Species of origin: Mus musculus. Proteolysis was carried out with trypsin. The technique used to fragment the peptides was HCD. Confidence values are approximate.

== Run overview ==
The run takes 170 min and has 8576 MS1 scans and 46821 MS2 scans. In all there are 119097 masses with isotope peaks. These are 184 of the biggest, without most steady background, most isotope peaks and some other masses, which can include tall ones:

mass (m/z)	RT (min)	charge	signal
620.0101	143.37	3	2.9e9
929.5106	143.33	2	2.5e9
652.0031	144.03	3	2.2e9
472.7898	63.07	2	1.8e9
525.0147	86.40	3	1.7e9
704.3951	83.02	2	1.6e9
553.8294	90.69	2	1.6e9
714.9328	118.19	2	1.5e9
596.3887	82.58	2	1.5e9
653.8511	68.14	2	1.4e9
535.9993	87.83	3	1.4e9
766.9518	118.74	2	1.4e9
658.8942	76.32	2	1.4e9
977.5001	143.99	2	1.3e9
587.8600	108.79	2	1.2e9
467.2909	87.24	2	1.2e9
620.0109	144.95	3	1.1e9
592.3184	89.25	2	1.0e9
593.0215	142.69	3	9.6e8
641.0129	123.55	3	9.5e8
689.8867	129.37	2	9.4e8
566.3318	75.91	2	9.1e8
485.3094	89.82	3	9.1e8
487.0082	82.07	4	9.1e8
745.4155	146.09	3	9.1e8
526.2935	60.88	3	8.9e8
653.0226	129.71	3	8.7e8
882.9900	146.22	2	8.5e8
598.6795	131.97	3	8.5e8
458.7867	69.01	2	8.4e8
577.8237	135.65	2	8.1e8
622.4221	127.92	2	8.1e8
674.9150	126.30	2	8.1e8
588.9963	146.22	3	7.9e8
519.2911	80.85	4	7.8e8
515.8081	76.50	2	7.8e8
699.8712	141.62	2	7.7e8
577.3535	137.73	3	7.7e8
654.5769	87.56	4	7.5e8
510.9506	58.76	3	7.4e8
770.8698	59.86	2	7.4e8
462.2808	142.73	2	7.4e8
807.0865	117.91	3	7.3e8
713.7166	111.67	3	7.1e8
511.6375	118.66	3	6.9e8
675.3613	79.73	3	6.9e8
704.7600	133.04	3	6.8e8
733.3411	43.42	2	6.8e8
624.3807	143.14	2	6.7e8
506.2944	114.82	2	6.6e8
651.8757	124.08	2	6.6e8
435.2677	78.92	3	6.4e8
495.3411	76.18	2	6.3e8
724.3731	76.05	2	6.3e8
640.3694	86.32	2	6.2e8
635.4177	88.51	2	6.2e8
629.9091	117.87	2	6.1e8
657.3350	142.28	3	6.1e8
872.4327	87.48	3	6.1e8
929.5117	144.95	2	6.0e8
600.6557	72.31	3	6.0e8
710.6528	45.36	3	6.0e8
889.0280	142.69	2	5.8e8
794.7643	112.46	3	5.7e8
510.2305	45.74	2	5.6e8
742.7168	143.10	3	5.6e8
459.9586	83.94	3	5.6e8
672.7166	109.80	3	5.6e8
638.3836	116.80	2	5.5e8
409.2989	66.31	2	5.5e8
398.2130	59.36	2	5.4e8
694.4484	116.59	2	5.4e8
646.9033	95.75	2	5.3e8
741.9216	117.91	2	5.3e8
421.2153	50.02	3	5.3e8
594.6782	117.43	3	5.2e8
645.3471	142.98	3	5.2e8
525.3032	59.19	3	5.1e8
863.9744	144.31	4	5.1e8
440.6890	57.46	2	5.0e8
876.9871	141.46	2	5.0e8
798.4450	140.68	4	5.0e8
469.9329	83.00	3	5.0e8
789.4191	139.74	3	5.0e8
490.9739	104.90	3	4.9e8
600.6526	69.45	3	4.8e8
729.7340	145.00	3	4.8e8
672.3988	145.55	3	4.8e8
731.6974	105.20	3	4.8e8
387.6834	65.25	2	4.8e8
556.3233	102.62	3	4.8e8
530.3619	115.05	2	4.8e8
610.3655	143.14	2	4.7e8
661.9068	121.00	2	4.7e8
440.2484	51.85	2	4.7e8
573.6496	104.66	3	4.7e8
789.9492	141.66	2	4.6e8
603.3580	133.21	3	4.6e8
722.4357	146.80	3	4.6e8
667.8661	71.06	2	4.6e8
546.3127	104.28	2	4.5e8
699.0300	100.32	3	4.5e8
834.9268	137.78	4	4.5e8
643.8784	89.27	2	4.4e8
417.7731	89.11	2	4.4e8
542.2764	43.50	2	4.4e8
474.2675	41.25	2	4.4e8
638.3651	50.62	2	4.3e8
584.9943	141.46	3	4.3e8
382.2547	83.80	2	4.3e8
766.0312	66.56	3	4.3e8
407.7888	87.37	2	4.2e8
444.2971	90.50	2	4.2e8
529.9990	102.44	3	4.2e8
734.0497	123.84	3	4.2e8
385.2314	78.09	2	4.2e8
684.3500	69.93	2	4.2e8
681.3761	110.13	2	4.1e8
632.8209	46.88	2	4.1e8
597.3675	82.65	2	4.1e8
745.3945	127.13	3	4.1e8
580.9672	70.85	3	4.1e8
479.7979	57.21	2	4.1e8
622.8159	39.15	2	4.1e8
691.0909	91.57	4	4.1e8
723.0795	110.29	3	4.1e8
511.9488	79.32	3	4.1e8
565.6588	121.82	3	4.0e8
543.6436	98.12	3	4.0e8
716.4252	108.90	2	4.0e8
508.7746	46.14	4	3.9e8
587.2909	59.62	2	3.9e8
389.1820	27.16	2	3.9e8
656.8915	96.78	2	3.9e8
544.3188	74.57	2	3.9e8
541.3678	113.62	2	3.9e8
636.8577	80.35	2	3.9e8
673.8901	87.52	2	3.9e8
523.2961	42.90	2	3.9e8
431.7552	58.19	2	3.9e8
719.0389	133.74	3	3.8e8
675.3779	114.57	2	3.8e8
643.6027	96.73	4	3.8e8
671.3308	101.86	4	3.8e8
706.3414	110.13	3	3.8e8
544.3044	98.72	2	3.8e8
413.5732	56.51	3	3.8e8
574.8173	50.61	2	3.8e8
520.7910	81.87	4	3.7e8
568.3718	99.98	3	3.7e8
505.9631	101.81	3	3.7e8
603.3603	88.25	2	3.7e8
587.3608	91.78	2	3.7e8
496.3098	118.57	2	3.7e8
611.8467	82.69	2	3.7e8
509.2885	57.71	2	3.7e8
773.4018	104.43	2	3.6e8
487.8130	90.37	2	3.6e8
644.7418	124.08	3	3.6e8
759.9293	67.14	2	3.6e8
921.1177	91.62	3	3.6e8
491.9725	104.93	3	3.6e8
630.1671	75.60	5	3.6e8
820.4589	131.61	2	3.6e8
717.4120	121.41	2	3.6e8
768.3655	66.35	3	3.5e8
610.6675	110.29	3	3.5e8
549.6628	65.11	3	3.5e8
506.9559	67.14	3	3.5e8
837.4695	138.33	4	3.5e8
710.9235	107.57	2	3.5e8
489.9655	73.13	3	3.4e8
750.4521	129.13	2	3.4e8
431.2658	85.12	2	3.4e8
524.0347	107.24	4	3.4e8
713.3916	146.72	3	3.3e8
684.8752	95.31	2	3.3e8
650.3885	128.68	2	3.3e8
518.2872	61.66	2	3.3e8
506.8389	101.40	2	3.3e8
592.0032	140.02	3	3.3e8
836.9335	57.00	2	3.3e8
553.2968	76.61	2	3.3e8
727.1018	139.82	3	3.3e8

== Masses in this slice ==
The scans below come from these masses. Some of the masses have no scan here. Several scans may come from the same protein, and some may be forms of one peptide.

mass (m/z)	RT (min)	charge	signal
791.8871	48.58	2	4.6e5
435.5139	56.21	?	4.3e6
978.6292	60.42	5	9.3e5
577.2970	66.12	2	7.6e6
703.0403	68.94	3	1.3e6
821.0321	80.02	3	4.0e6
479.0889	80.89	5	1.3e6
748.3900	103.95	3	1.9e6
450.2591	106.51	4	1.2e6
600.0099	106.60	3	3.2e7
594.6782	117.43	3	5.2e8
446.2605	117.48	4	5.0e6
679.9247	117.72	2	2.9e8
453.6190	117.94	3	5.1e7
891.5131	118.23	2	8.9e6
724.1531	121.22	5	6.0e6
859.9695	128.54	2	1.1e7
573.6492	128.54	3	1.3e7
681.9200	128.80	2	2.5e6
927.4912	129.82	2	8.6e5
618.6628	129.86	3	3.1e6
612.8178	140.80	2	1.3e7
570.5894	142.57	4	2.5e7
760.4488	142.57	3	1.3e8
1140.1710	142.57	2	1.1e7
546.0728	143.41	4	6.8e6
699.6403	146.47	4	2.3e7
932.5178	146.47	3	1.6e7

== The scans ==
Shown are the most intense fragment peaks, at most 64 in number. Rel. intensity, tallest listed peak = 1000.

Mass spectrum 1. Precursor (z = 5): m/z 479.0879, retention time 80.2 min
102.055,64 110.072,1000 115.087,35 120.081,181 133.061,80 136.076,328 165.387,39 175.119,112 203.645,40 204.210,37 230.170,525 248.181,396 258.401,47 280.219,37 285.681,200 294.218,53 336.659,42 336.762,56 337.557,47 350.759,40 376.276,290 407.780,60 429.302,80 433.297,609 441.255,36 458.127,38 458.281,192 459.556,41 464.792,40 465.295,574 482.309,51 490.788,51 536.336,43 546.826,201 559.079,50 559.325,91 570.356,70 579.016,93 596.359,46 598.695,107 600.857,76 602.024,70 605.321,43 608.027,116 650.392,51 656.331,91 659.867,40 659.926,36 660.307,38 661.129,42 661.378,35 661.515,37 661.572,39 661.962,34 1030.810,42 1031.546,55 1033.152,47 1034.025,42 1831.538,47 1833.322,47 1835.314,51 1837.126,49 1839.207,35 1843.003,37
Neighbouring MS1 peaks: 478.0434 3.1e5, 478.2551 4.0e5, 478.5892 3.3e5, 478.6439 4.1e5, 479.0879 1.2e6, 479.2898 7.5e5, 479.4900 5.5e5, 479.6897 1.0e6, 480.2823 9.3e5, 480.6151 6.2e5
Best candidate: [+229.1629]-K[+229.1629]INDYVEK[+229.1629]GSHGK[+229.1629]
ID confidence: 99%
Other contenders: n/a
Fragment ions: y1 at 376.276; y2 at 433.297; y3 at 570.356; y3²⁺ at 285.681; y6²⁺ at 536.336; y7²⁺ at 600.857; y8²⁺ at 650.392; b1²⁺ at 294.218; b2²⁺ at 350.759; b3²⁺ at 407.780; b4²⁺ at 465.295; b5²⁺ at 546.826; b6²⁺ at 596.359; b9³⁺ at 579.016; b10³⁺ at 608.027; immonium E at 102.055; immonium H at 110.072; immonium Y at 136.076; cleaved tag at 230.170

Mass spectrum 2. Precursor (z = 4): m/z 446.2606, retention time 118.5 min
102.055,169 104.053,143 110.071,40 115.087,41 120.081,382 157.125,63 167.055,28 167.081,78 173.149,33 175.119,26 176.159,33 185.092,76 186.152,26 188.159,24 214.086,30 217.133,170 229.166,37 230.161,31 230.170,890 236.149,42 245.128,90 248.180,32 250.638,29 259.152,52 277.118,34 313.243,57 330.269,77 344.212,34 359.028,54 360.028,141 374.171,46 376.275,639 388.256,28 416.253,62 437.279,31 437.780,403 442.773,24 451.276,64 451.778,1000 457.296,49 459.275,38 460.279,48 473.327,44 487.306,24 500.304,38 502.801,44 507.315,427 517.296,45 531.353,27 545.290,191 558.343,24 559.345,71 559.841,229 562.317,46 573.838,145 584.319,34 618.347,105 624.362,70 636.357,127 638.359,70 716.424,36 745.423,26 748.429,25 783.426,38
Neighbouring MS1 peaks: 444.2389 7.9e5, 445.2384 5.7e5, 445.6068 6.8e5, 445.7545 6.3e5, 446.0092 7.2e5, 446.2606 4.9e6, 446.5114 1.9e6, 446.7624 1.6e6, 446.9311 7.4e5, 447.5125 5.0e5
Best candidate: [+229.1629]-WEK[+229.1629]PFEMK[+229.1629]
ID confidence: 99%
Other contenders: n/a
Fragment ions: y1 at 376.275; y2 at 507.315; y3 at 636.357; y4 at 783.426; b1 at 416.253; b2 at 545.290; b3²⁺ at 451.778; b4²⁺ at 500.304; b5²⁺ at 573.838; b6²⁺ at 638.359; y3-H2O at 618.347; b3-H2O²⁺ at 442.773; a1 at 388.256; a2 at 517.296; PF-CO internal at 217.133; PF internal at 245.128; FE internal at 277.118; PFE internal at 374.171; EK[+229.1629] internal at 487.306; immonium E at 102.055; immonium M at 104.053; immonium F at 120.081; cleaved tag at 230.170

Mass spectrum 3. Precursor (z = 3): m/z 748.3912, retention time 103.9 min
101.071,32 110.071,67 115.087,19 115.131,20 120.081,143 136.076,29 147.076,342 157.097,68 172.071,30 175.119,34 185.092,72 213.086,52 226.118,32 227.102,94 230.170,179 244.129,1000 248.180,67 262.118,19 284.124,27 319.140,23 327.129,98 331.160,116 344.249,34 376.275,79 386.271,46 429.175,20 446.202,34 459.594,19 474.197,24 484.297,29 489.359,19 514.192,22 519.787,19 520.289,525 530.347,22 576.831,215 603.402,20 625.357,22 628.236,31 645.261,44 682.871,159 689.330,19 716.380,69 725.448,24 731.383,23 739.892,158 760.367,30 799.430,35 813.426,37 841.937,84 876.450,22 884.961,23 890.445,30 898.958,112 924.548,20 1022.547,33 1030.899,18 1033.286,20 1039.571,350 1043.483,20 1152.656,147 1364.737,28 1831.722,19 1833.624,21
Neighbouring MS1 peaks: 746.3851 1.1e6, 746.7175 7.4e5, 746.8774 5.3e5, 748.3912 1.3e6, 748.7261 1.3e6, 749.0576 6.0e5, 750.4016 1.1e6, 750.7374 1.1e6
Best candidate: [+229.1629]-RQLM[+15.9949]HQLPIYDQDPSR with an M+1 precursor
ID confidence: 45%
Other contenders: none of these 55%
Fragment ions: y1 at 175.119; b1 at 386.271; b6 at 1039.571; b6²⁺ at 520.289; b7 at 1152.656; b7²⁺ at 576.831; b8²⁺ at 625.357; b6-NH3 at 1022.547; immonium Q at 101.071; immonium H at 110.071; immonium Y at 136.076; cleaved tag at 230.170

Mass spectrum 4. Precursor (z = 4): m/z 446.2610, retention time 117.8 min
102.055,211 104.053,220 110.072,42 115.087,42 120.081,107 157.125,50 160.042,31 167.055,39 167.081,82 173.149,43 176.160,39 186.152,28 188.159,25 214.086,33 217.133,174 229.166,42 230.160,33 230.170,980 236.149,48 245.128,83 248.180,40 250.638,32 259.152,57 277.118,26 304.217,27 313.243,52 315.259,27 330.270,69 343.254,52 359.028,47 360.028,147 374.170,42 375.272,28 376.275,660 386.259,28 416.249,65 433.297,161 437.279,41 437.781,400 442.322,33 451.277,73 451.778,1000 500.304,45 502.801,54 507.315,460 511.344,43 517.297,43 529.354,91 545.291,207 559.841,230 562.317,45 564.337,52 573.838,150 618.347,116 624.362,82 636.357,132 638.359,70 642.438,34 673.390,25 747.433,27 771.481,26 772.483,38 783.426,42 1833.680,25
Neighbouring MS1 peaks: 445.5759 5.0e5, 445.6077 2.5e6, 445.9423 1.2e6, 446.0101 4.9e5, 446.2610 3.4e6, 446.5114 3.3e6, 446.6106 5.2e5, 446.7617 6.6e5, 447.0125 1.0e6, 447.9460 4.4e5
The same precursor as scan 2. The peaks in common include scan 2's b3²⁺, b4²⁺, b5²⁺, b6²⁺, y1, y2, y3 and y4.
Best candidate: [+229.1629]-WEK[+229.1629]PFEMK[+229.1629]
ID confidence: 99%
Other contenders: n/a
Fragment ions: y1 at 376.275; y2 at 507.315; y3 at 636.357; y4 at 783.426; b1 at 416.249; b2 at 545.291; b3²⁺ at 451.778; b4²⁺ at 500.304; b5²⁺ at 573.838; b6²⁺ at 638.359; y3-H2O at 618.347; a2 at 517.297; PF-CO internal at 217.133; PF internal at 245.128; FE internal at 277.118; PFE internal at 374.170; immonium E at 102.055; immonium M at 104.053; immonium F at 120.081; cleaved tag at 230.170
Apparently also in the isolation window: [+229.1629]-LVSLEMGK[+229.1629], 3+, precursor 445.61. Ions: y2 at 433.297; b2 at 442.322; b3 at 529.354; y3 at 564.337; b4 at 642.438; b5 at 771.481

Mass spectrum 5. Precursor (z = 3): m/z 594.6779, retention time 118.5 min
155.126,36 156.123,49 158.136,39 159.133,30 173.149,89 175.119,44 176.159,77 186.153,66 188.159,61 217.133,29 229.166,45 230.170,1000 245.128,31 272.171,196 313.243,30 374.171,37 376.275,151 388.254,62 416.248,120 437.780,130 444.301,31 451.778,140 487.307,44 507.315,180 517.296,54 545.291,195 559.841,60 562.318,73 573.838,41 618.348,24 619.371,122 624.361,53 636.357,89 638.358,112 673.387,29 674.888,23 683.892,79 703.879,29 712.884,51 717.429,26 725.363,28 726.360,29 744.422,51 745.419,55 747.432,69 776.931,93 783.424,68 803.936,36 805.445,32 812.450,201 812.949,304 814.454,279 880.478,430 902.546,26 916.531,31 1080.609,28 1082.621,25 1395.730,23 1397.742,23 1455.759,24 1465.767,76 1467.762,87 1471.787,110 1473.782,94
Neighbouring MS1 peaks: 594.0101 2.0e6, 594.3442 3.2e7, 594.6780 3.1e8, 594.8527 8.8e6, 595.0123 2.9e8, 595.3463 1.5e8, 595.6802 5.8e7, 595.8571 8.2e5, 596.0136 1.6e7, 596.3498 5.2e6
Same neutral mass as scan 2, in a different charge state and at about the same time. The peaks in common include scan 2's b2, b3²⁺, b5²⁺, b6²⁺, y1, y2, y3 and y4.
Best candidate: [+229.1629]-WEK[+229.1629]PFEMK[+229.1629]
ID confidence: 99%
Other contenders: n/a
Fragment ions: y1 at 376.275; y2 at 507.315; y3 at 636.357; y4 at 783.424; y5 at 880.478; y6²⁺ at 619.371; y7²⁺ at 683.892; b1 at 416.248; b2 at 545.291; b3 at 902.546; b3²⁺ at 451.778; b5²⁺ at 573.838; b6²⁺ at 638.358; b7²⁺ at 703.879; y3-H2O at 618.348; y7-H2O²⁺ at 674.888; a1 at 388.254; a2 at 517.296; PFE internal at 374.171; cleaved tag at 230.170

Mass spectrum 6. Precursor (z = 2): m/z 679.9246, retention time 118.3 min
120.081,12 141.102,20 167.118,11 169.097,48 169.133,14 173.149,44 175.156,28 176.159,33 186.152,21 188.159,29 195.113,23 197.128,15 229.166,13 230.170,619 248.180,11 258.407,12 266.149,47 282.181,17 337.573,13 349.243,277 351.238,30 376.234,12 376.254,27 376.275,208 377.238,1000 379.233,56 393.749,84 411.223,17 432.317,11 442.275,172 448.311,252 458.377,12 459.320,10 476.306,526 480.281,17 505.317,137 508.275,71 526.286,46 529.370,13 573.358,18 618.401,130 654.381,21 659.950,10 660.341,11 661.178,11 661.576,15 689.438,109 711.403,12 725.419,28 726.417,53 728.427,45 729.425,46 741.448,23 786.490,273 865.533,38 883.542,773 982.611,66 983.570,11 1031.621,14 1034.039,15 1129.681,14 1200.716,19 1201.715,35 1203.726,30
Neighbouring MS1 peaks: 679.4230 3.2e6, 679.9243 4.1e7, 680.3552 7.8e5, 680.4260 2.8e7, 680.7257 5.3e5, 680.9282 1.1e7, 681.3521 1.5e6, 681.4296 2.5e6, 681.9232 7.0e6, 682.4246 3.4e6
Best candidate: [+229.1629]-FVPPALEK[+229.1629]
ID confidence: 99%
Other contenders: n/a
Fragment ions: y1 at 376.275; y2 at 505.317; y3 at 618.401; y4 at 689.438; y5 at 786.490; y5²⁺ at 393.749; y6 at 883.542; y6²⁺ at 442.275; y7 at 982.611; b1 at 377.238; b2 at 476.306; b3 at 573.358; b5 at 741.448; b7 at 983.570; y6-H2O at 865.533; a1 at 349.243; a2 at 448.311; PA-CO internal at 141.102; PP-CO internal at 167.118; PA internal at 169.097; VP-CO internal at 169.133; PP internal at 195.113; VP internal at 197.128; PPA internal at 266.149; PAL internal at 282.181; PPAL internal at 379.233; PALE internal at 411.223; PPALE internal at 508.275; immonium F at 120.081; cleaved tag at 230.170

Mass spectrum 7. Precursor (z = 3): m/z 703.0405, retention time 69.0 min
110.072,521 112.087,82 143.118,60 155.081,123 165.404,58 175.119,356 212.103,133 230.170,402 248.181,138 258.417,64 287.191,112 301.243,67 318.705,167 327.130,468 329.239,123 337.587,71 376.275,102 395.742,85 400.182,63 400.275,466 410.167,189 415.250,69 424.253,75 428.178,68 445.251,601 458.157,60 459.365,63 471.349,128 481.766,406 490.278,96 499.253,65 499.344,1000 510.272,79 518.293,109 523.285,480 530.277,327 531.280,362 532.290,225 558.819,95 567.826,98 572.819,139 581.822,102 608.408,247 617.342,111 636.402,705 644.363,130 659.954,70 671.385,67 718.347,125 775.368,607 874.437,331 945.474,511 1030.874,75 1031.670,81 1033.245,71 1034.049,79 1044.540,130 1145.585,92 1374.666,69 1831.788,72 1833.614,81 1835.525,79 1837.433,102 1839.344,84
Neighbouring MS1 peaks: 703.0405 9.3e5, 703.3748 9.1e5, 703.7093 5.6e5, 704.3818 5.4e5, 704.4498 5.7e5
Best candidate: [+229.1629]-VAVHPGGDTVAVGGTDGNVR
ID confidence: 99%
Other contenders: n/a
Fragment ions: y1 at 175.119; y4 at 445.251; y7 at 718.347; y8 at 775.368; y9 at 874.437; y10 at 945.474; y11 at 1044.540; y12 at 1145.585; y15 at 1374.666; b1 at 329.239; b2 at 400.275; b3 at 499.344; b4 at 636.402; b4²⁺ at 318.705; b6²⁺ at 395.742; b7²⁺ at 424.253; b8²⁺ at 481.766; b9²⁺ at 532.290; b10²⁺ at 581.822; b11²⁺ at 617.342; b7-H2O²⁺ at 415.250; b9-H2O²⁺ at 523.285; b10-H2O²⁺ at 572.819; a1 at 301.243; a3 at 471.349; a4 at 608.408; PG internal at 155.081; PGG internal at 212.103; PGGD internal at 327.130; PGGDT internal at 428.178; immonium H at 110.072; immonium R-NH3 at 112.087; cleaved tag at 230.170

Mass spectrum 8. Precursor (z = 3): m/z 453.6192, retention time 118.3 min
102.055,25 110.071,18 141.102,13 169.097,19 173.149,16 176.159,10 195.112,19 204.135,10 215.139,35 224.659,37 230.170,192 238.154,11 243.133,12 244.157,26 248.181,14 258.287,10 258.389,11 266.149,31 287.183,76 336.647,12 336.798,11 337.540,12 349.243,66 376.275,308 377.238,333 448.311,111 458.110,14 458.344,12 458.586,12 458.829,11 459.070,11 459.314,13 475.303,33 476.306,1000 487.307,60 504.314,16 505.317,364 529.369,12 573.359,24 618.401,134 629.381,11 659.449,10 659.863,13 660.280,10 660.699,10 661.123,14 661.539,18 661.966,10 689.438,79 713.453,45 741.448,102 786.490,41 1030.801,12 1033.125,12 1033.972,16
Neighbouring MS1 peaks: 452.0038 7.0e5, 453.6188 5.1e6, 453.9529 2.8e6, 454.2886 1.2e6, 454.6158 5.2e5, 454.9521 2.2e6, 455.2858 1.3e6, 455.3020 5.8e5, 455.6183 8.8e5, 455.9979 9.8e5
Same neutral mass as scan 6, in a different charge state and at about the same time. Shared peaks include that scan's b2, b3, b5, y1, y2, y3, y4 and y5.
Best candidate: [+229.1629]-FVPPALEK[+229.1629]
ID confidence: 99%
Other contenders: n/a
Fragment ions: y1 at 376.275; y2 at 505.317; y3 at 618.401; y4 at 689.438; y5 at 786.490; b1 at 377.238; b2 at 476.306; b3 at 573.359; b5 at 741.448; y2-H2O at 487.307; y2-H2O²⁺ at 244.157; a1 at 349.243; a2 at 448.311; a5 at 713.453; PA-CO internal at 141.102; PA internal at 169.097; PP internal at 195.112; LE-CO internal at 215.139; LE internal at 243.133; PPA internal at 266.149; immonium E at 102.055; cleaved tag at 230.170

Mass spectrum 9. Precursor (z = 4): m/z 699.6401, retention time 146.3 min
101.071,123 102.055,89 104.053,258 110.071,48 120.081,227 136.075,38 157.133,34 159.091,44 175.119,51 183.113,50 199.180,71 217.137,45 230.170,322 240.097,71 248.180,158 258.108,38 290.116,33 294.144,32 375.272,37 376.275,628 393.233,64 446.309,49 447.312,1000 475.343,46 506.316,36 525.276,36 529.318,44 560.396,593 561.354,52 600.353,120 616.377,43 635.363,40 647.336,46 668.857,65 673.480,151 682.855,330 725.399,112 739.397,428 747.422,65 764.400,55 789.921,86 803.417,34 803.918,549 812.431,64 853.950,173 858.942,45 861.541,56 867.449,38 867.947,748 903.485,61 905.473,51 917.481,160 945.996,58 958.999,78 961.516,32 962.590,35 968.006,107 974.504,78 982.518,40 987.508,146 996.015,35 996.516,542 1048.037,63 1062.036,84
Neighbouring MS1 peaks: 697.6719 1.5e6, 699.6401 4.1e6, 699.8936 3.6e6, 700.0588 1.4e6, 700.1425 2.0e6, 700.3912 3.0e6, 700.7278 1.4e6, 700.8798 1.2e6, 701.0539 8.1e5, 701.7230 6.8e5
Best candidate: [+229.1629]-YLEEERPFAIEQVTGMLLAK[+229.1629]
ID confidence: 99%
Other contenders: n/a
Fragment ions: y1 at 376.275; y2 at 447.312; y3 at 560.396; y4 at 673.480; y6 at 861.541; y7 at 962.590; b1 at 393.233; b2 at 506.316; b3 at 635.363; b4 at 764.400; b6²⁺ at 525.276; b8²⁺ at 647.336; b9²⁺ at 682.855; b10²⁺ at 739.397; b11²⁺ at 803.918; b12²⁺ at 867.947; b13²⁺ at 917.481; b14²⁺ at 968.006; b15²⁺ at 996.516; b16²⁺ at 1062.036; b12-H2O²⁺ at 858.942; b14-H2O²⁺ at 958.999; b15-H2O²⁺ at 987.508; EQ-H2O internal at 240.097; EQ internal at 258.108; TGM internal at 290.116; immonium Q at 101.071; immonium E at 102.055; immonium M at 104.053; immonium F at 120.081; immonium Y at 136.075; cleaved tag at 230.170

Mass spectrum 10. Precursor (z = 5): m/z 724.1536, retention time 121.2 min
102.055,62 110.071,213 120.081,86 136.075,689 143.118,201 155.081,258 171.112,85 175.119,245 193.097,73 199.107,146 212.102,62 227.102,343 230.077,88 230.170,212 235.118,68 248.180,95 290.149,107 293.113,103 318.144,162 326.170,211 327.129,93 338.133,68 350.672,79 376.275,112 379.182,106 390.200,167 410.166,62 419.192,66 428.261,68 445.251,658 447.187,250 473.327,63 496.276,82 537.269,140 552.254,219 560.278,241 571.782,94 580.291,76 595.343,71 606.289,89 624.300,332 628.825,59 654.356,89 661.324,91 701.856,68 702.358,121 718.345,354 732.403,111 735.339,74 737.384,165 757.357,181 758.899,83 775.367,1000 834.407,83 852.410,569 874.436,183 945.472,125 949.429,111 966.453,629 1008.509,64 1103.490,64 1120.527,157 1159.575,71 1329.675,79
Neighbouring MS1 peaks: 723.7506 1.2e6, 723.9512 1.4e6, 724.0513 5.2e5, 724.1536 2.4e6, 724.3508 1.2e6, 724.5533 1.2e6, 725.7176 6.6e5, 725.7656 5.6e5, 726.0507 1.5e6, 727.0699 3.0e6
Best candidate: [+229.1629]-C[+57.0215]FSIDNPGYEPEVVAVHPGGDTVAVGGTDGNVR with an M+2 precursor
ID confidence: 90%
Other contenders: n/a
Fragment ions: y1 at 175.119; y4 at 445.251; y5 at 560.278; y6 at 661.324; y7 at 718.345; y8 at 775.367; y9 at 874.436; y10 at 945.472; b1 at 390.200; b2 at 537.269; b3 at 624.300; b4 at 737.384; b5 at 852.410; b6 at 966.453; b8 at 1120.527; y7-H2O²⁺ at 350.672; y8-H2O at 757.357; y8-H2O²⁺ at 379.182; b3-H2O at 606.289; b5-H2O at 834.407; b6-NH3 at 949.429; VA-CO internal at 143.118; PG internal at 155.081; VA internal at 171.112; EP-CO internal at 199.107; NP internal at 212.102; EP internal at 227.102; DN internal at 230.077; HP internal at 235.118; YE internal at 293.113; PGY internal at 318.144; PEV internal at 326.170; DNP internal at 327.129; PGYE internal at 447.187; PEVVA internal at 496.276; PEVVAV internal at 595.343; immonium E at 102.055; immonium H at 110.071; immonium F at 120.081; immonium Y at 136.075; cleaved tag at 230.170

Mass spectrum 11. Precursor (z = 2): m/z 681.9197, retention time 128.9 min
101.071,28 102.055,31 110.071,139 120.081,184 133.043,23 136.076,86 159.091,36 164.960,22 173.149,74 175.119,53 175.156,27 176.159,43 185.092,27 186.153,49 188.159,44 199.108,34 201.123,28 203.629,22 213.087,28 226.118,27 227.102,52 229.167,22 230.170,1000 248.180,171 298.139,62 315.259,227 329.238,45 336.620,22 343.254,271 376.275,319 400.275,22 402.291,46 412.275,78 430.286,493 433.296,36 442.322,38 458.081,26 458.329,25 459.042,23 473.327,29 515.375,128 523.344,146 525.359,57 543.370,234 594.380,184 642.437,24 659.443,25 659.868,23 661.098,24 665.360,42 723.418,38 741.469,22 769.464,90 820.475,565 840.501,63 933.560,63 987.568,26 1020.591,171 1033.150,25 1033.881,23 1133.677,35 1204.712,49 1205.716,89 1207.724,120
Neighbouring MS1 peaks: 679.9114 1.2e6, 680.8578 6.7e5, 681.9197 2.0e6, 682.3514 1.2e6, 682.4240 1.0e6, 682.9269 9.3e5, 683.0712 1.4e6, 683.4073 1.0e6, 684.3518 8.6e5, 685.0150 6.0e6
Best candidate: [+229.1629]-ISLPEAFK[+229.1629]
ID confidence: 99%
Other contenders: n/a
Fragment ions: y1 at 376.275; y2 at 523.344; y3 at 594.380; y4 at 723.418; y5 at 820.475; y6 at 933.560; y7 at 1020.591; b1 at 343.254; b2 at 430.286; b3 at 543.370; b5 at 769.464; b6 at 840.501; b7 at 987.568; b2-H2O at 412.275; b3-H2O at 525.359; a1 at 315.259; a2 at 402.291; a3 at 515.375; a5 at 741.469; PE-CO internal at 199.108; SL internal at 201.123; PE internal at 227.102; PEA internal at 298.139; immonium E at 102.055; immonium F at 120.081; cleaved tag at 230.170

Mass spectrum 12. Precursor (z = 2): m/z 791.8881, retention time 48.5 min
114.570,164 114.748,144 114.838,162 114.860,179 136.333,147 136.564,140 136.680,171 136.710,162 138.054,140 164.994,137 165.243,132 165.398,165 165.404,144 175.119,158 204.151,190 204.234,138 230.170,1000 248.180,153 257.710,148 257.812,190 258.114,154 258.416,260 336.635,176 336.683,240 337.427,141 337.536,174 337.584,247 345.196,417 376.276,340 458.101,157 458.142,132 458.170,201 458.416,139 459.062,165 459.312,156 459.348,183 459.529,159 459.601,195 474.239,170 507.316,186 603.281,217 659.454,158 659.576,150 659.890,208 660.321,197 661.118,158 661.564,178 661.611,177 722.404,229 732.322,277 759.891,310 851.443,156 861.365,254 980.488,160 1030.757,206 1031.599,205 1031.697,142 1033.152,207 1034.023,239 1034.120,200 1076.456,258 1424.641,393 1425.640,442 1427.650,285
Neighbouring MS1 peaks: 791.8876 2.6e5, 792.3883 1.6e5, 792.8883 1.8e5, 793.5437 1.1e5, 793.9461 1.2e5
Best candidate: [+229.1629]-DEEEESQMK[+229.1629]
ID confidence: 99%
Other contenders: n/a
Fragment ions: y1 at 376.276; y2 at 507.316; y4 at 722.404; y5 at 851.443; y6 at 980.488; b1 at 345.196; b2 at 474.239; b3 at 603.281; b4 at 732.322; b5 at 861.365; b7 at 1076.456; cleaved tag at 230.170

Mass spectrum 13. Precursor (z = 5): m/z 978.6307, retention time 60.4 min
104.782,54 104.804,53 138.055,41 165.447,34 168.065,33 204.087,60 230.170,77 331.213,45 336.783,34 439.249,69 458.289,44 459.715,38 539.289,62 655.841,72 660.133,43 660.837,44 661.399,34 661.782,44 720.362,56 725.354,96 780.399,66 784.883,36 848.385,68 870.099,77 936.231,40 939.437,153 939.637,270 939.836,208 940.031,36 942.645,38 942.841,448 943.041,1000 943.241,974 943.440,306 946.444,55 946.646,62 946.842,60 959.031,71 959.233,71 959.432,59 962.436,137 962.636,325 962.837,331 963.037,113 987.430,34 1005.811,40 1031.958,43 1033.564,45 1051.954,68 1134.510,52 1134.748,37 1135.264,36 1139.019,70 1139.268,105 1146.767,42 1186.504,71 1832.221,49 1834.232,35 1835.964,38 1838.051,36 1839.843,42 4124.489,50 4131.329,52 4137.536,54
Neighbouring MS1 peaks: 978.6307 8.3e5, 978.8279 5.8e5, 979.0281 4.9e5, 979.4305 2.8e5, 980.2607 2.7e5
Best candidate: unidentified

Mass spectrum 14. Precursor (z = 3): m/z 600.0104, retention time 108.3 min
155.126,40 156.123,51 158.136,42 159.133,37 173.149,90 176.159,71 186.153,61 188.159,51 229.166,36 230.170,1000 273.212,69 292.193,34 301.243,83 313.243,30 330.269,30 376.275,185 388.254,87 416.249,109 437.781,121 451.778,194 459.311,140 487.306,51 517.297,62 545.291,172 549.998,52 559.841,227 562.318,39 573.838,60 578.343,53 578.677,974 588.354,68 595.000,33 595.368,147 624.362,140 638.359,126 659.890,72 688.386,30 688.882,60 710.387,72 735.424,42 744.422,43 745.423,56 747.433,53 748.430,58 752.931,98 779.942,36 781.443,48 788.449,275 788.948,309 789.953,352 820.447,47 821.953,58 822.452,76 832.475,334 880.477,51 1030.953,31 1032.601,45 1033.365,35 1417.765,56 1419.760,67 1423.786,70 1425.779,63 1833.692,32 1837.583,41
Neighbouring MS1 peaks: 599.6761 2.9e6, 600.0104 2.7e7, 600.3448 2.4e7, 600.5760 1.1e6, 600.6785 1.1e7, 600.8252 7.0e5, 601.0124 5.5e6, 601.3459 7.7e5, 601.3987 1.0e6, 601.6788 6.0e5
Compared with scan 4, the neutral mass is about 15.99 Da heavier. The peaks in common include scan 4's b1, b2, b3²⁺, b5²⁺, b6²⁺ and y1.
Best candidate: [+229.1629]-WEK[+229.1629]PFEM[+15.9949]K[+229.1629]
ID confidence: 90%
Other contenders: n/a
Fragment ions: y1 at 376.275; b1 at 416.249; b2 at 545.291; b3²⁺ at 451.778; b5²⁺ at 573.838; b6²⁺ at 638.359; y2-CH4SO at 459.311; y3-CH4SO at 588.354; y4-CH4SO at 735.424; y5-CH4SO at 832.475; a1 at 388.254; a2 at 517.297; prec-CH4SO³⁺ at 578.677; cleaved tag at 230.170

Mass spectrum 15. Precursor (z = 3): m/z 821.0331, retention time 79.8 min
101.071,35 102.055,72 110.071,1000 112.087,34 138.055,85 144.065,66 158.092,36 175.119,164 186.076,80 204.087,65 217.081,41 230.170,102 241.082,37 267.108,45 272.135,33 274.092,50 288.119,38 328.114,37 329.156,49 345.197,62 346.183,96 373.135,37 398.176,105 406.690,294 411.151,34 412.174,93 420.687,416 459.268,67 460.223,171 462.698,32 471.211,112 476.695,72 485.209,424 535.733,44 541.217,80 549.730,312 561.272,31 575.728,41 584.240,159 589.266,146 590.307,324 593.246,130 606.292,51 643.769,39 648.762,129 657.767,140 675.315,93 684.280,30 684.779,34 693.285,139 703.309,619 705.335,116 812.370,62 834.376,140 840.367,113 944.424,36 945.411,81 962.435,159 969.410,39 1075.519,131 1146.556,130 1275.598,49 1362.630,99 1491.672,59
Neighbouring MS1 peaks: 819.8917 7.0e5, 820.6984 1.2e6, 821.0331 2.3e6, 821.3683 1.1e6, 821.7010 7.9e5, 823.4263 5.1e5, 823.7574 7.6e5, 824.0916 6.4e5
Best candidate: [+229.1629]-DDENHEESEALQEDMLGNR with an M+1 precursor
ID confidence: 99%
Other contenders: n/a
Fragment ions: y1 at 175.119; y3 at 346.183; y4 at 459.268; y5 at 590.307; y6 at 705.335; y7 at 834.376; y8 at 962.435; y9 at 1075.519; y10 at 1146.556; y11 at 1275.598; y12 at 1362.630; y13 at 1491.672; b1 at 345.197; b2 at 460.223; b3 at 589.266; b4 at 703.309; b5 at 840.367; b5²⁺ at 420.687; b6 at 969.410; b6²⁺ at 485.209; b7²⁺ at 549.730; b8²⁺ at 593.246; b9²⁺ at 657.767; b10²⁺ at 693.285; y1-NH3 at 158.092; y2-NH3 at 272.135; y3-NH3 at 329.156; y8-H2O at 944.424; y8-NH3 at 945.411; b5-NH3²⁺ at 412.174; b6-NH3²⁺ at 476.695; b7-NH3²⁺ at 541.217; b8-H2O²⁺ at 584.240; b9-H2O²⁺ at 648.762; b10-H2O²⁺ at 684.280; b10-NH3²⁺ at 684.779; a3 at 561.272; a4 at 675.315; a5 at 812.370; ES internal at 217.081; HE internal at 267.108; SEA internal at 288.119; QED internal at 373.135; immonium Q at 101.071; immonium E at 102.055; immonium H at 110.071; immonium R-NH3 at 112.087; cleaved tag at 230.170

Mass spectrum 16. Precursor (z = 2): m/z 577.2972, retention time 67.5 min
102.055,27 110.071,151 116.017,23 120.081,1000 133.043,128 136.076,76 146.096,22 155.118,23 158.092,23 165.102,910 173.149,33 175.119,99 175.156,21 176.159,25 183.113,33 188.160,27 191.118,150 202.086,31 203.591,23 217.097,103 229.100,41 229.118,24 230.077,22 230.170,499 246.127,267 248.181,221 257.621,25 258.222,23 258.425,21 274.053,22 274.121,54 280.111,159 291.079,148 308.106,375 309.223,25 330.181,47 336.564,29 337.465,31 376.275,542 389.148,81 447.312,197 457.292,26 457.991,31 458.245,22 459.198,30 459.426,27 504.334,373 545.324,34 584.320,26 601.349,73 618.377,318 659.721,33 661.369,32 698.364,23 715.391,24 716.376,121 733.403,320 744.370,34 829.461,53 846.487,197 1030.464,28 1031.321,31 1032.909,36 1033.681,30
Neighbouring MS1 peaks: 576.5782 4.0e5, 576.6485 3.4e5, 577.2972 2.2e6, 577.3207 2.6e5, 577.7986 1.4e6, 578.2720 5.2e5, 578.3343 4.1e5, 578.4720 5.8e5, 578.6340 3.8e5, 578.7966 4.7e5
Best candidate: [+42.0106]-M[+15.9949]AQFGGQK[+229.1629]
ID confidence: 95%
Other contenders: n/a
Fragment ions: y1 at 376.275; y2 at 504.334; y4 at 618.377; b3 at 389.148; y4-NH3 at 601.349; immonium F at 120.081; cleaved tag at 230.170

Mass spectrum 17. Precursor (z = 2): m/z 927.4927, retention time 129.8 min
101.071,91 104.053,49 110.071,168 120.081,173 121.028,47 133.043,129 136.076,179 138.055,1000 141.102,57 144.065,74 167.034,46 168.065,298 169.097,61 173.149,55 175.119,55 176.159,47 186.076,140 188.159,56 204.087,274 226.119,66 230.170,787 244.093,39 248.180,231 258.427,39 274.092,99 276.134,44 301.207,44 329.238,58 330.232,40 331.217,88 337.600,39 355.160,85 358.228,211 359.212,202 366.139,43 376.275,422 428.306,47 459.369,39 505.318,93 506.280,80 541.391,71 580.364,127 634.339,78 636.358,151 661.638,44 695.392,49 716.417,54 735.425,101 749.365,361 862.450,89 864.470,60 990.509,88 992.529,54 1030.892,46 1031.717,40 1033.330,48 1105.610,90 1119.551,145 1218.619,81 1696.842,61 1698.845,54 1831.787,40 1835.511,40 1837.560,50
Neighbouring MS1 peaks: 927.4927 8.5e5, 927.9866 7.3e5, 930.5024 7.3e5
Best candidate: [+229.1629]-EFQDLQEVMEK[+229.1629]
ID confidence: 99%
Other contenders: n/a
Fragment ions: y1 at 376.275; y2 at 505.318; y3 at 636.358; y4 at 735.425; y5 at 864.470; y6 at 992.529; y7 at 1105.610; b1 at 359.212; b2 at 506.280; b3 at 634.339; b4 at 749.365; b5 at 862.450; b6 at 990.509; b7 at 1119.551; b8 at 1218.619; a1 at 331.217; immonium Q at 101.071; immonium M at 104.053; immonium F at 120.081; cleaved tag at 230.170

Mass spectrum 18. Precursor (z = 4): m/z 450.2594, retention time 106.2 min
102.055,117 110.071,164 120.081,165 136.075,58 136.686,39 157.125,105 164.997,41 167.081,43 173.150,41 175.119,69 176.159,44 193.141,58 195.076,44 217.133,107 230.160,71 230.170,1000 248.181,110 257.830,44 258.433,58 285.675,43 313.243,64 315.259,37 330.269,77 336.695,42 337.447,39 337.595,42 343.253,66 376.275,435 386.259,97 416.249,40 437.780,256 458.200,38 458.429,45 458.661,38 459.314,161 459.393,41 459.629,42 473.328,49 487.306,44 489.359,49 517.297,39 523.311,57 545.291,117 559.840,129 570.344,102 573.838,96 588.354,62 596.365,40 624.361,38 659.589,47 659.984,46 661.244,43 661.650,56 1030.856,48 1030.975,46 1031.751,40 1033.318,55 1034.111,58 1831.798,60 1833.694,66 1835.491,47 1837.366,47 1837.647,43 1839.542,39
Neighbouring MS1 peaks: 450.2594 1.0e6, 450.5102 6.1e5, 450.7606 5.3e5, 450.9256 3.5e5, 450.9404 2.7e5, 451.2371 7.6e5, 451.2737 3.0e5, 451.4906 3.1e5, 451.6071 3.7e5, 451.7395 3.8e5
The same neutral mass as scan 14, at another charge, but 2 min earlier. The peaks in common include that scan's b1, b2, b5²⁺ and y1.
Best candidate: [+229.1629]-WEK[+229.1629]PFEM[+15.9949]K[+229.1629]
ID confidence: 99%
Other contenders: n/a
Fragment ions: y1 at 376.275; y2 at 523.311; b1 at 416.249; b2 at 545.291; b5²⁺ at 573.838; y2-CH4SO at 459.314; y3-CH4SO at 588.354; a2 at 517.297; immonium E at 102.055; immonium F at 120.081; cleaved tag at 230.170

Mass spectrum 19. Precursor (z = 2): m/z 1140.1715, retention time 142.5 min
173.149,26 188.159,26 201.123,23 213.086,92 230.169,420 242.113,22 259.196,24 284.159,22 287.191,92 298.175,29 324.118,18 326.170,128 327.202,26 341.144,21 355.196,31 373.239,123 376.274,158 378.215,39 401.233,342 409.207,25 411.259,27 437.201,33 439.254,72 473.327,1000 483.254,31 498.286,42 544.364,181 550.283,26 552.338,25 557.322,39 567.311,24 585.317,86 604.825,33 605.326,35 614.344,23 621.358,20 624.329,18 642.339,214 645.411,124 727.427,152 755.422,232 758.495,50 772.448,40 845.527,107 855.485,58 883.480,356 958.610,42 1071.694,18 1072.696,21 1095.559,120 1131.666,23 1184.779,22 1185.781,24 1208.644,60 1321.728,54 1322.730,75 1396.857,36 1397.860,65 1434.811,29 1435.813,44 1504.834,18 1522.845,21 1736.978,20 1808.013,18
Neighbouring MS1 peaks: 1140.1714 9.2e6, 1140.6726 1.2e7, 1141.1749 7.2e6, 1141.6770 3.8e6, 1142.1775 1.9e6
Best candidate: [+229.1629]-GNPSGIQPDLLISLTAPK[+229.1629]
ID confidence: 99%
Other contenders: n/a
Fragment ions: y1 at 376.274; y2 at 473.327; y3 at 544.364; y4 at 645.411; y5 at 758.495; y6 at 845.527; y7 at 958.610; y8 at 1071.694; y9 at 1184.779; y11 at 1396.857; b1 at 287.191; b2 at 401.233; b3 at 498.286; b4 at 585.317; b5 at 642.339; b6 at 755.422; b7 at 883.480; b9 at 1095.559; b10 at 1208.644; b11 at 1321.728; b12 at 1434.811; b4-H2O at 567.311; b5-H2O at 624.329; a1 at 259.196; a2 at 373.239; a4 at 557.322; a5 at 614.344; a6 at 727.427; a7 at 855.485; IS internal at 201.123; PD internal at 213.086; PSG internal at 242.113; PDL internal at 326.170; QPD internal at 341.144; PSGI internal at 355.196; PDLL internal at 439.254; PSGIQ internal at 483.254; PDLLI internal at 552.338; cleaved tag at 230.169; y8 isotope at 1072.696; y9 isotope at 1185.781; b11 isotope at 1322.730; b12 isotope at 1435.813

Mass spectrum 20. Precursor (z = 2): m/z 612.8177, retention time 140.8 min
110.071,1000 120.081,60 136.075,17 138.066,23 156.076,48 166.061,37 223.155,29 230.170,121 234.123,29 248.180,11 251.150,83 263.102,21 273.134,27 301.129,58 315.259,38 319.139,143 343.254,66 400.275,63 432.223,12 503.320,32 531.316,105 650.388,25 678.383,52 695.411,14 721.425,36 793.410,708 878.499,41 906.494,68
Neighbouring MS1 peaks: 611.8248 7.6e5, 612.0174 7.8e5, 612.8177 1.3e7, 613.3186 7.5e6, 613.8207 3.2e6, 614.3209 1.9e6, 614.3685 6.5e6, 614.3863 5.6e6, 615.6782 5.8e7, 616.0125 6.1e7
Best candidate: [+229.1629]-LGMFDLHY
ID confidence: 99%
Other contenders: n/a
Fragment ions: y2 at 319.139; y3 at 432.223; b1 at 343.254; b2 at 400.275; b3 at 531.316; b4 at 678.383; b5 at 793.410; b6 at 906.494; y2-H2O at 301.129; a1 at 315.259; a3 at 503.320; a4 at 650.388; a6 at 878.499; LH-CO internal at 223.155; LH internal at 251.150; FD internal at 263.102; immonium H at 110.071; immonium F at 120.081; immonium Y at 136.075; cleaved tag at 230.170

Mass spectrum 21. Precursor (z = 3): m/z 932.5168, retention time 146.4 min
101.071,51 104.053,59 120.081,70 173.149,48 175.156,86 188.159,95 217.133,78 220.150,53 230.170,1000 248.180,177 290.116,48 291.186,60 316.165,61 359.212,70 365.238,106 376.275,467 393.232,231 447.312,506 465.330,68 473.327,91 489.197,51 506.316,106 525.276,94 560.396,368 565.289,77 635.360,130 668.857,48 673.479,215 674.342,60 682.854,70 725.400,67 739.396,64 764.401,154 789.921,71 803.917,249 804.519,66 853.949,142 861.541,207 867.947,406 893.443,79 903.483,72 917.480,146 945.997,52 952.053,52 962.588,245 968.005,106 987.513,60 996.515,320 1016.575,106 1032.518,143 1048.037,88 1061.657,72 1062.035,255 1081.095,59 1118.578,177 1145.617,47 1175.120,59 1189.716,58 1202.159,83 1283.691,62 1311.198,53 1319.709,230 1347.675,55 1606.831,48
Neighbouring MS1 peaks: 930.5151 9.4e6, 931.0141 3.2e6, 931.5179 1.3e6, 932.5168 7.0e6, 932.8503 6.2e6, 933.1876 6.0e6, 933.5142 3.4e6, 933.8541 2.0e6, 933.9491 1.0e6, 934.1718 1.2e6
The same neutral mass as scan 9, in a different charge state and at about the same time. Shared peaks include that scan's b15²⁺, b16²⁺, y1, y2, y3, y4, y6 and y7.
Best candidate: [+229.1629]-YLEEERPFAIEQVTGMLLAK[+229.1629]
ID confidence: 99%
Other contenders: n/a
Fragment ions: y1 at 376.275; y2 at 447.312; y3 at 560.396; y4 at 673.479; y5 at 804.519; y6 at 861.541; y7 at 962.588; y8 at 1061.657; y9 at 1189.716; y15²⁺ at 952.053; y16²⁺ at 1016.575; y17²⁺ at 1081.095; y18²⁺ at 1145.617; y19²⁺ at 1202.159; b1 at 393.232; b2 at 506.316; b3 at 635.360; b4 at 764.401; b5 at 893.443; b6²⁺ at 525.276; b9²⁺ at 682.854; b10²⁺ at 739.396; b11 at 1606.831; b11²⁺ at 803.917; b12²⁺ at 867.947; b13²⁺ at 917.480; b14²⁺ at 968.005; b15²⁺ at 996.515; b16²⁺ at 1062.035; b17²⁺ at 1118.578; b18²⁺ at 1175.120; b6-NH3 at 1032.518; b7-NH3²⁺ at 565.289; b9-NH3 at 1347.675; b9-NH3²⁺ at 674.342; b15-H2O²⁺ at 987.513; a1 at 365.238; TGM internal at 290.116; PFA internal at 316.165; immonium Q at 101.071; immonium M at 104.053; immonium F at 120.081; cleaved tag at 230.170

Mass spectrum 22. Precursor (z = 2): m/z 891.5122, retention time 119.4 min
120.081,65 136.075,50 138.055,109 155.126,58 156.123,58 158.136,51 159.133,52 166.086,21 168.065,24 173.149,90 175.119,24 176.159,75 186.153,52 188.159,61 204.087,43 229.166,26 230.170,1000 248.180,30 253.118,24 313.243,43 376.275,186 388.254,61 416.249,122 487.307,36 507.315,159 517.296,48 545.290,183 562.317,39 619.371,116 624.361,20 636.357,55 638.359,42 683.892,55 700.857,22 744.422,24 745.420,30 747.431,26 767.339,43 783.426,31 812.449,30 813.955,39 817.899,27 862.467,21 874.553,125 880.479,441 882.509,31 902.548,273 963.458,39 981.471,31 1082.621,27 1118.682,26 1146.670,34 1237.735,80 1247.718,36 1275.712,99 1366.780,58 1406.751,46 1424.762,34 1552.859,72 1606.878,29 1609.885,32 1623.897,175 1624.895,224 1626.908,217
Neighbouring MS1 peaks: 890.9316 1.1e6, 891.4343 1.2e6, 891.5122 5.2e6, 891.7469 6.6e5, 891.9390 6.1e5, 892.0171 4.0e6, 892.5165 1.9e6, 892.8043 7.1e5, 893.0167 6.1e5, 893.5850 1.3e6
The same neutral mass as scan 5, in a different charge state. Shared peaks include that scan's b6²⁺, y1, y2, y3, y4, y5, y6²⁺ and y7²⁺.
Best candidate: [+229.1629]-WEK[+229.1629]PFEMK[+229.1629]
ID confidence: 99%
Other contenders: n/a
Fragment ions: y1 at 376.275; y2 at 507.315; y3 at 636.357; y4 at 783.426; y5 at 880.479; y6 at 1237.735; y6²⁺ at 619.371; y7 at 1366.780; y7²⁺ at 683.892; b1 at 416.249; b2 at 545.290; b3 at 902.548; b5 at 1146.670; b6 at 1275.712; b6²⁺ at 638.359; b7 at 1406.751; y5-H2O at 862.467; a1 at 388.254; a2 at 517.296; a3 at 874.553; a6 at 1247.718; prec-H2O²⁺ at 882.509; EK[+229.1629] internal at 487.307; immonium F at 120.081; cleaved tag at 230.170

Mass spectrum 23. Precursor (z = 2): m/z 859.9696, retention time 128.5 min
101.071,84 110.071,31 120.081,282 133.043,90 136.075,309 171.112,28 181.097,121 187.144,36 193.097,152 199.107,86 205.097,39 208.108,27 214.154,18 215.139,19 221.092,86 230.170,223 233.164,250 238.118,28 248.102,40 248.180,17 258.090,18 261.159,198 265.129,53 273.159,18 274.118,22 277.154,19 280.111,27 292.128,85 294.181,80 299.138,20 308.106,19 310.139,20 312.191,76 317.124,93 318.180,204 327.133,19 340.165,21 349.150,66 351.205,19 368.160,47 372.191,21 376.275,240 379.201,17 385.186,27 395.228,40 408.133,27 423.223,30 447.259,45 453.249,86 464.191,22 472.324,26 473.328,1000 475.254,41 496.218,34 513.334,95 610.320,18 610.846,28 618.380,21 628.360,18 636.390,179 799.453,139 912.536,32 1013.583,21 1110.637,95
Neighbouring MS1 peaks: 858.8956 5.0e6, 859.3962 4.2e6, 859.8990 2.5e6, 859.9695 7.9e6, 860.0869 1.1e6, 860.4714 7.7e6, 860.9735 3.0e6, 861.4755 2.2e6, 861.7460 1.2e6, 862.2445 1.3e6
Best candidate: LFGYQPTIYYPK[+229.1629]
ID confidence: 99%
Other contenders: n/a
Fragment ions: y1 at 376.275; y2 at 473.328; y3 at 636.390; y4 at 799.453; y5 at 912.536; y6 at 1013.583; y7 at 1110.637; b2 at 261.159; b3 at 318.180; y3-H2O at 618.380; y8-H2O²⁺ at 610.846; a2 at 233.164; PT-CO internal at 171.112; PT-H2O internal at 181.097; TI-CO internal at 187.144; GY-CO internal at 193.097; PT internal at 199.107; FG internal at 205.097; TI internal at 215.139; GY internal at 221.092; IY internal at 277.154; YQ internal at 292.128; PTI-H2O internal at 294.181; YY-CO internal at 299.138; PTI internal at 312.191; YY internal at 327.133; GYQ internal at 349.150; FGY internal at 368.160; PTIY internal at 475.254; FGYQ internal at 496.218; immonium Q at 101.071; immonium F at 120.081; immonium Y at 136.075; cleaved tag at 230.170

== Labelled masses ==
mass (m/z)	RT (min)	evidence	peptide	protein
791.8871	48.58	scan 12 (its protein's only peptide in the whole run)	[+229.1629]-DEEEESQMK[+229.1629]	Dbn1 (rests on one peptide)
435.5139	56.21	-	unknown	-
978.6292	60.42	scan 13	unknown	-
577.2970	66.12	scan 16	[+42.0106]-M[+15.9949]AQFGGQK[+229.1629]	Ccar1
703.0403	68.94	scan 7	[+229.1629]-VAVHPGGDTVAVGGTDGNVR	Wdr1
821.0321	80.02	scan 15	[+229.1629]-DDENHEESEALQEDMLGNR with an M+1 precursor	Ccar1
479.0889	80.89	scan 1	[+229.1629]-K[+229.1629]INDYVEK[+229.1629]GSHGK[+229.1629]	SERPINA1 of Bos taurus, a contaminant
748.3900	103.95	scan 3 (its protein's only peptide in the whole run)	[+229.1629]-RQLM[+15.9949]HQLPIYDQDPSR with an M+1 precursor (only a guess)	Lmcd1, if the peptide is right (rests on one peptide)
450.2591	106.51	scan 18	[+229.1629]-WEK[+229.1629]PFEM[+15.9949]K[+229.1629]	SERPINA1 of Bos taurus, a contaminant
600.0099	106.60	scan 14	[+229.1629]-WEK[+229.1629]PFEM[+15.9949]K[+229.1629]	SERPINA1 of Bos taurus, a contaminant
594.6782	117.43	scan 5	[+229.1629]-WEK[+229.1629]PFEMK[+229.1629]	SERPINA1 of Bos taurus, a contaminant
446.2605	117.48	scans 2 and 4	[+229.1629]-WEK[+229.1629]PFEMK[+229.1629]	SERPINA1 of Bos taurus, a contaminant
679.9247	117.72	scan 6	[+229.1629]-FVPPALEK[+229.1629]	Naxe
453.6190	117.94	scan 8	[+229.1629]-FVPPALEK[+229.1629]	Naxe
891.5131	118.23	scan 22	[+229.1629]-WEK[+229.1629]PFEMK[+229.1629]	SERPINA1 of Bos taurus, a contaminant
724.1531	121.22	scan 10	[+229.1629]-C[+57.0215]FSIDNPGYEPEVVAVHPGGDTVAVGGTDGNVR with an M+2 precursor	Wdr1
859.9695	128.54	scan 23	LFGYQPTIYYPK[+229.1629]	Naxe
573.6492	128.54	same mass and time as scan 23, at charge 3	LFGYQPTIYYPK[+229.1629]	Naxe
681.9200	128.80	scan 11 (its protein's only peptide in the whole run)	[+229.1629]-ISLPEAFK[+229.1629]	Tsr1 (rests on one peptide)
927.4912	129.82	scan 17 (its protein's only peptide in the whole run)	[+229.1629]-EFQDLQEVMEK[+229.1629]	Gle1 (rests on one peptide)
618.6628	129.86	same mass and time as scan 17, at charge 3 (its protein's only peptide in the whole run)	[+229.1629]-EFQDLQEVMEK[+229.1629]	Gle1 (rests on one peptide)
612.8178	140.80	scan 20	[+229.1629]-LGMFDLHY	SERPINA1 of Bos taurus, a contaminant
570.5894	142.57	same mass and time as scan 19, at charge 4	[+229.1629]-GNPSGIQPDLLISLTAPK[+229.1629]	Naxe
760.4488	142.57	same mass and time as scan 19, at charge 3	[+229.1629]-GNPSGIQPDLLISLTAPK[+229.1629]	Naxe
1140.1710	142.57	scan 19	[+229.1629]-GNPSGIQPDLLISLTAPK[+229.1629]	Naxe
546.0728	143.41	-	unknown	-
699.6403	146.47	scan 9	[+229.1629]-YLEEERPFAIEQVTGMLLAK[+229.1629]	Hspa4l
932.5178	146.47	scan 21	[+229.1629]-YLEEERPFAIEQVTGMLLAK[+229.1629]	Hspa4l

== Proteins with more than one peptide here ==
- Scans 1, 2, 4, 5, 14, 18, 20 and 22: 3 peptides of Alpha-1-antiproteinase (SERPINA1, P34955, Bos taurus), a common contaminant. These scans cover residues 178-190, 216-223 and 246-253 of its 416 residues.
- Scans 6, 8, 19 and 23: 3 peptides of NAD(P)H-hydrate epimerase (Naxe, Q8K4Z3). These scans cover residues 127-138, 222-239 and 256-263 of its 282 residues.
- Scans 7 and 10: 2 peptides of WD repeat-containing protein 1 (Wdr1, O88342). These scans cover residues 438-470 of its 606 residues.
- Scans 15 and 16: 2 peptides of Cell division cycle and apoptosis regulator protein 1 (Ccar1, Q8CH18). These scans cover residues 1-8 and 981-999 of its 1146 residues.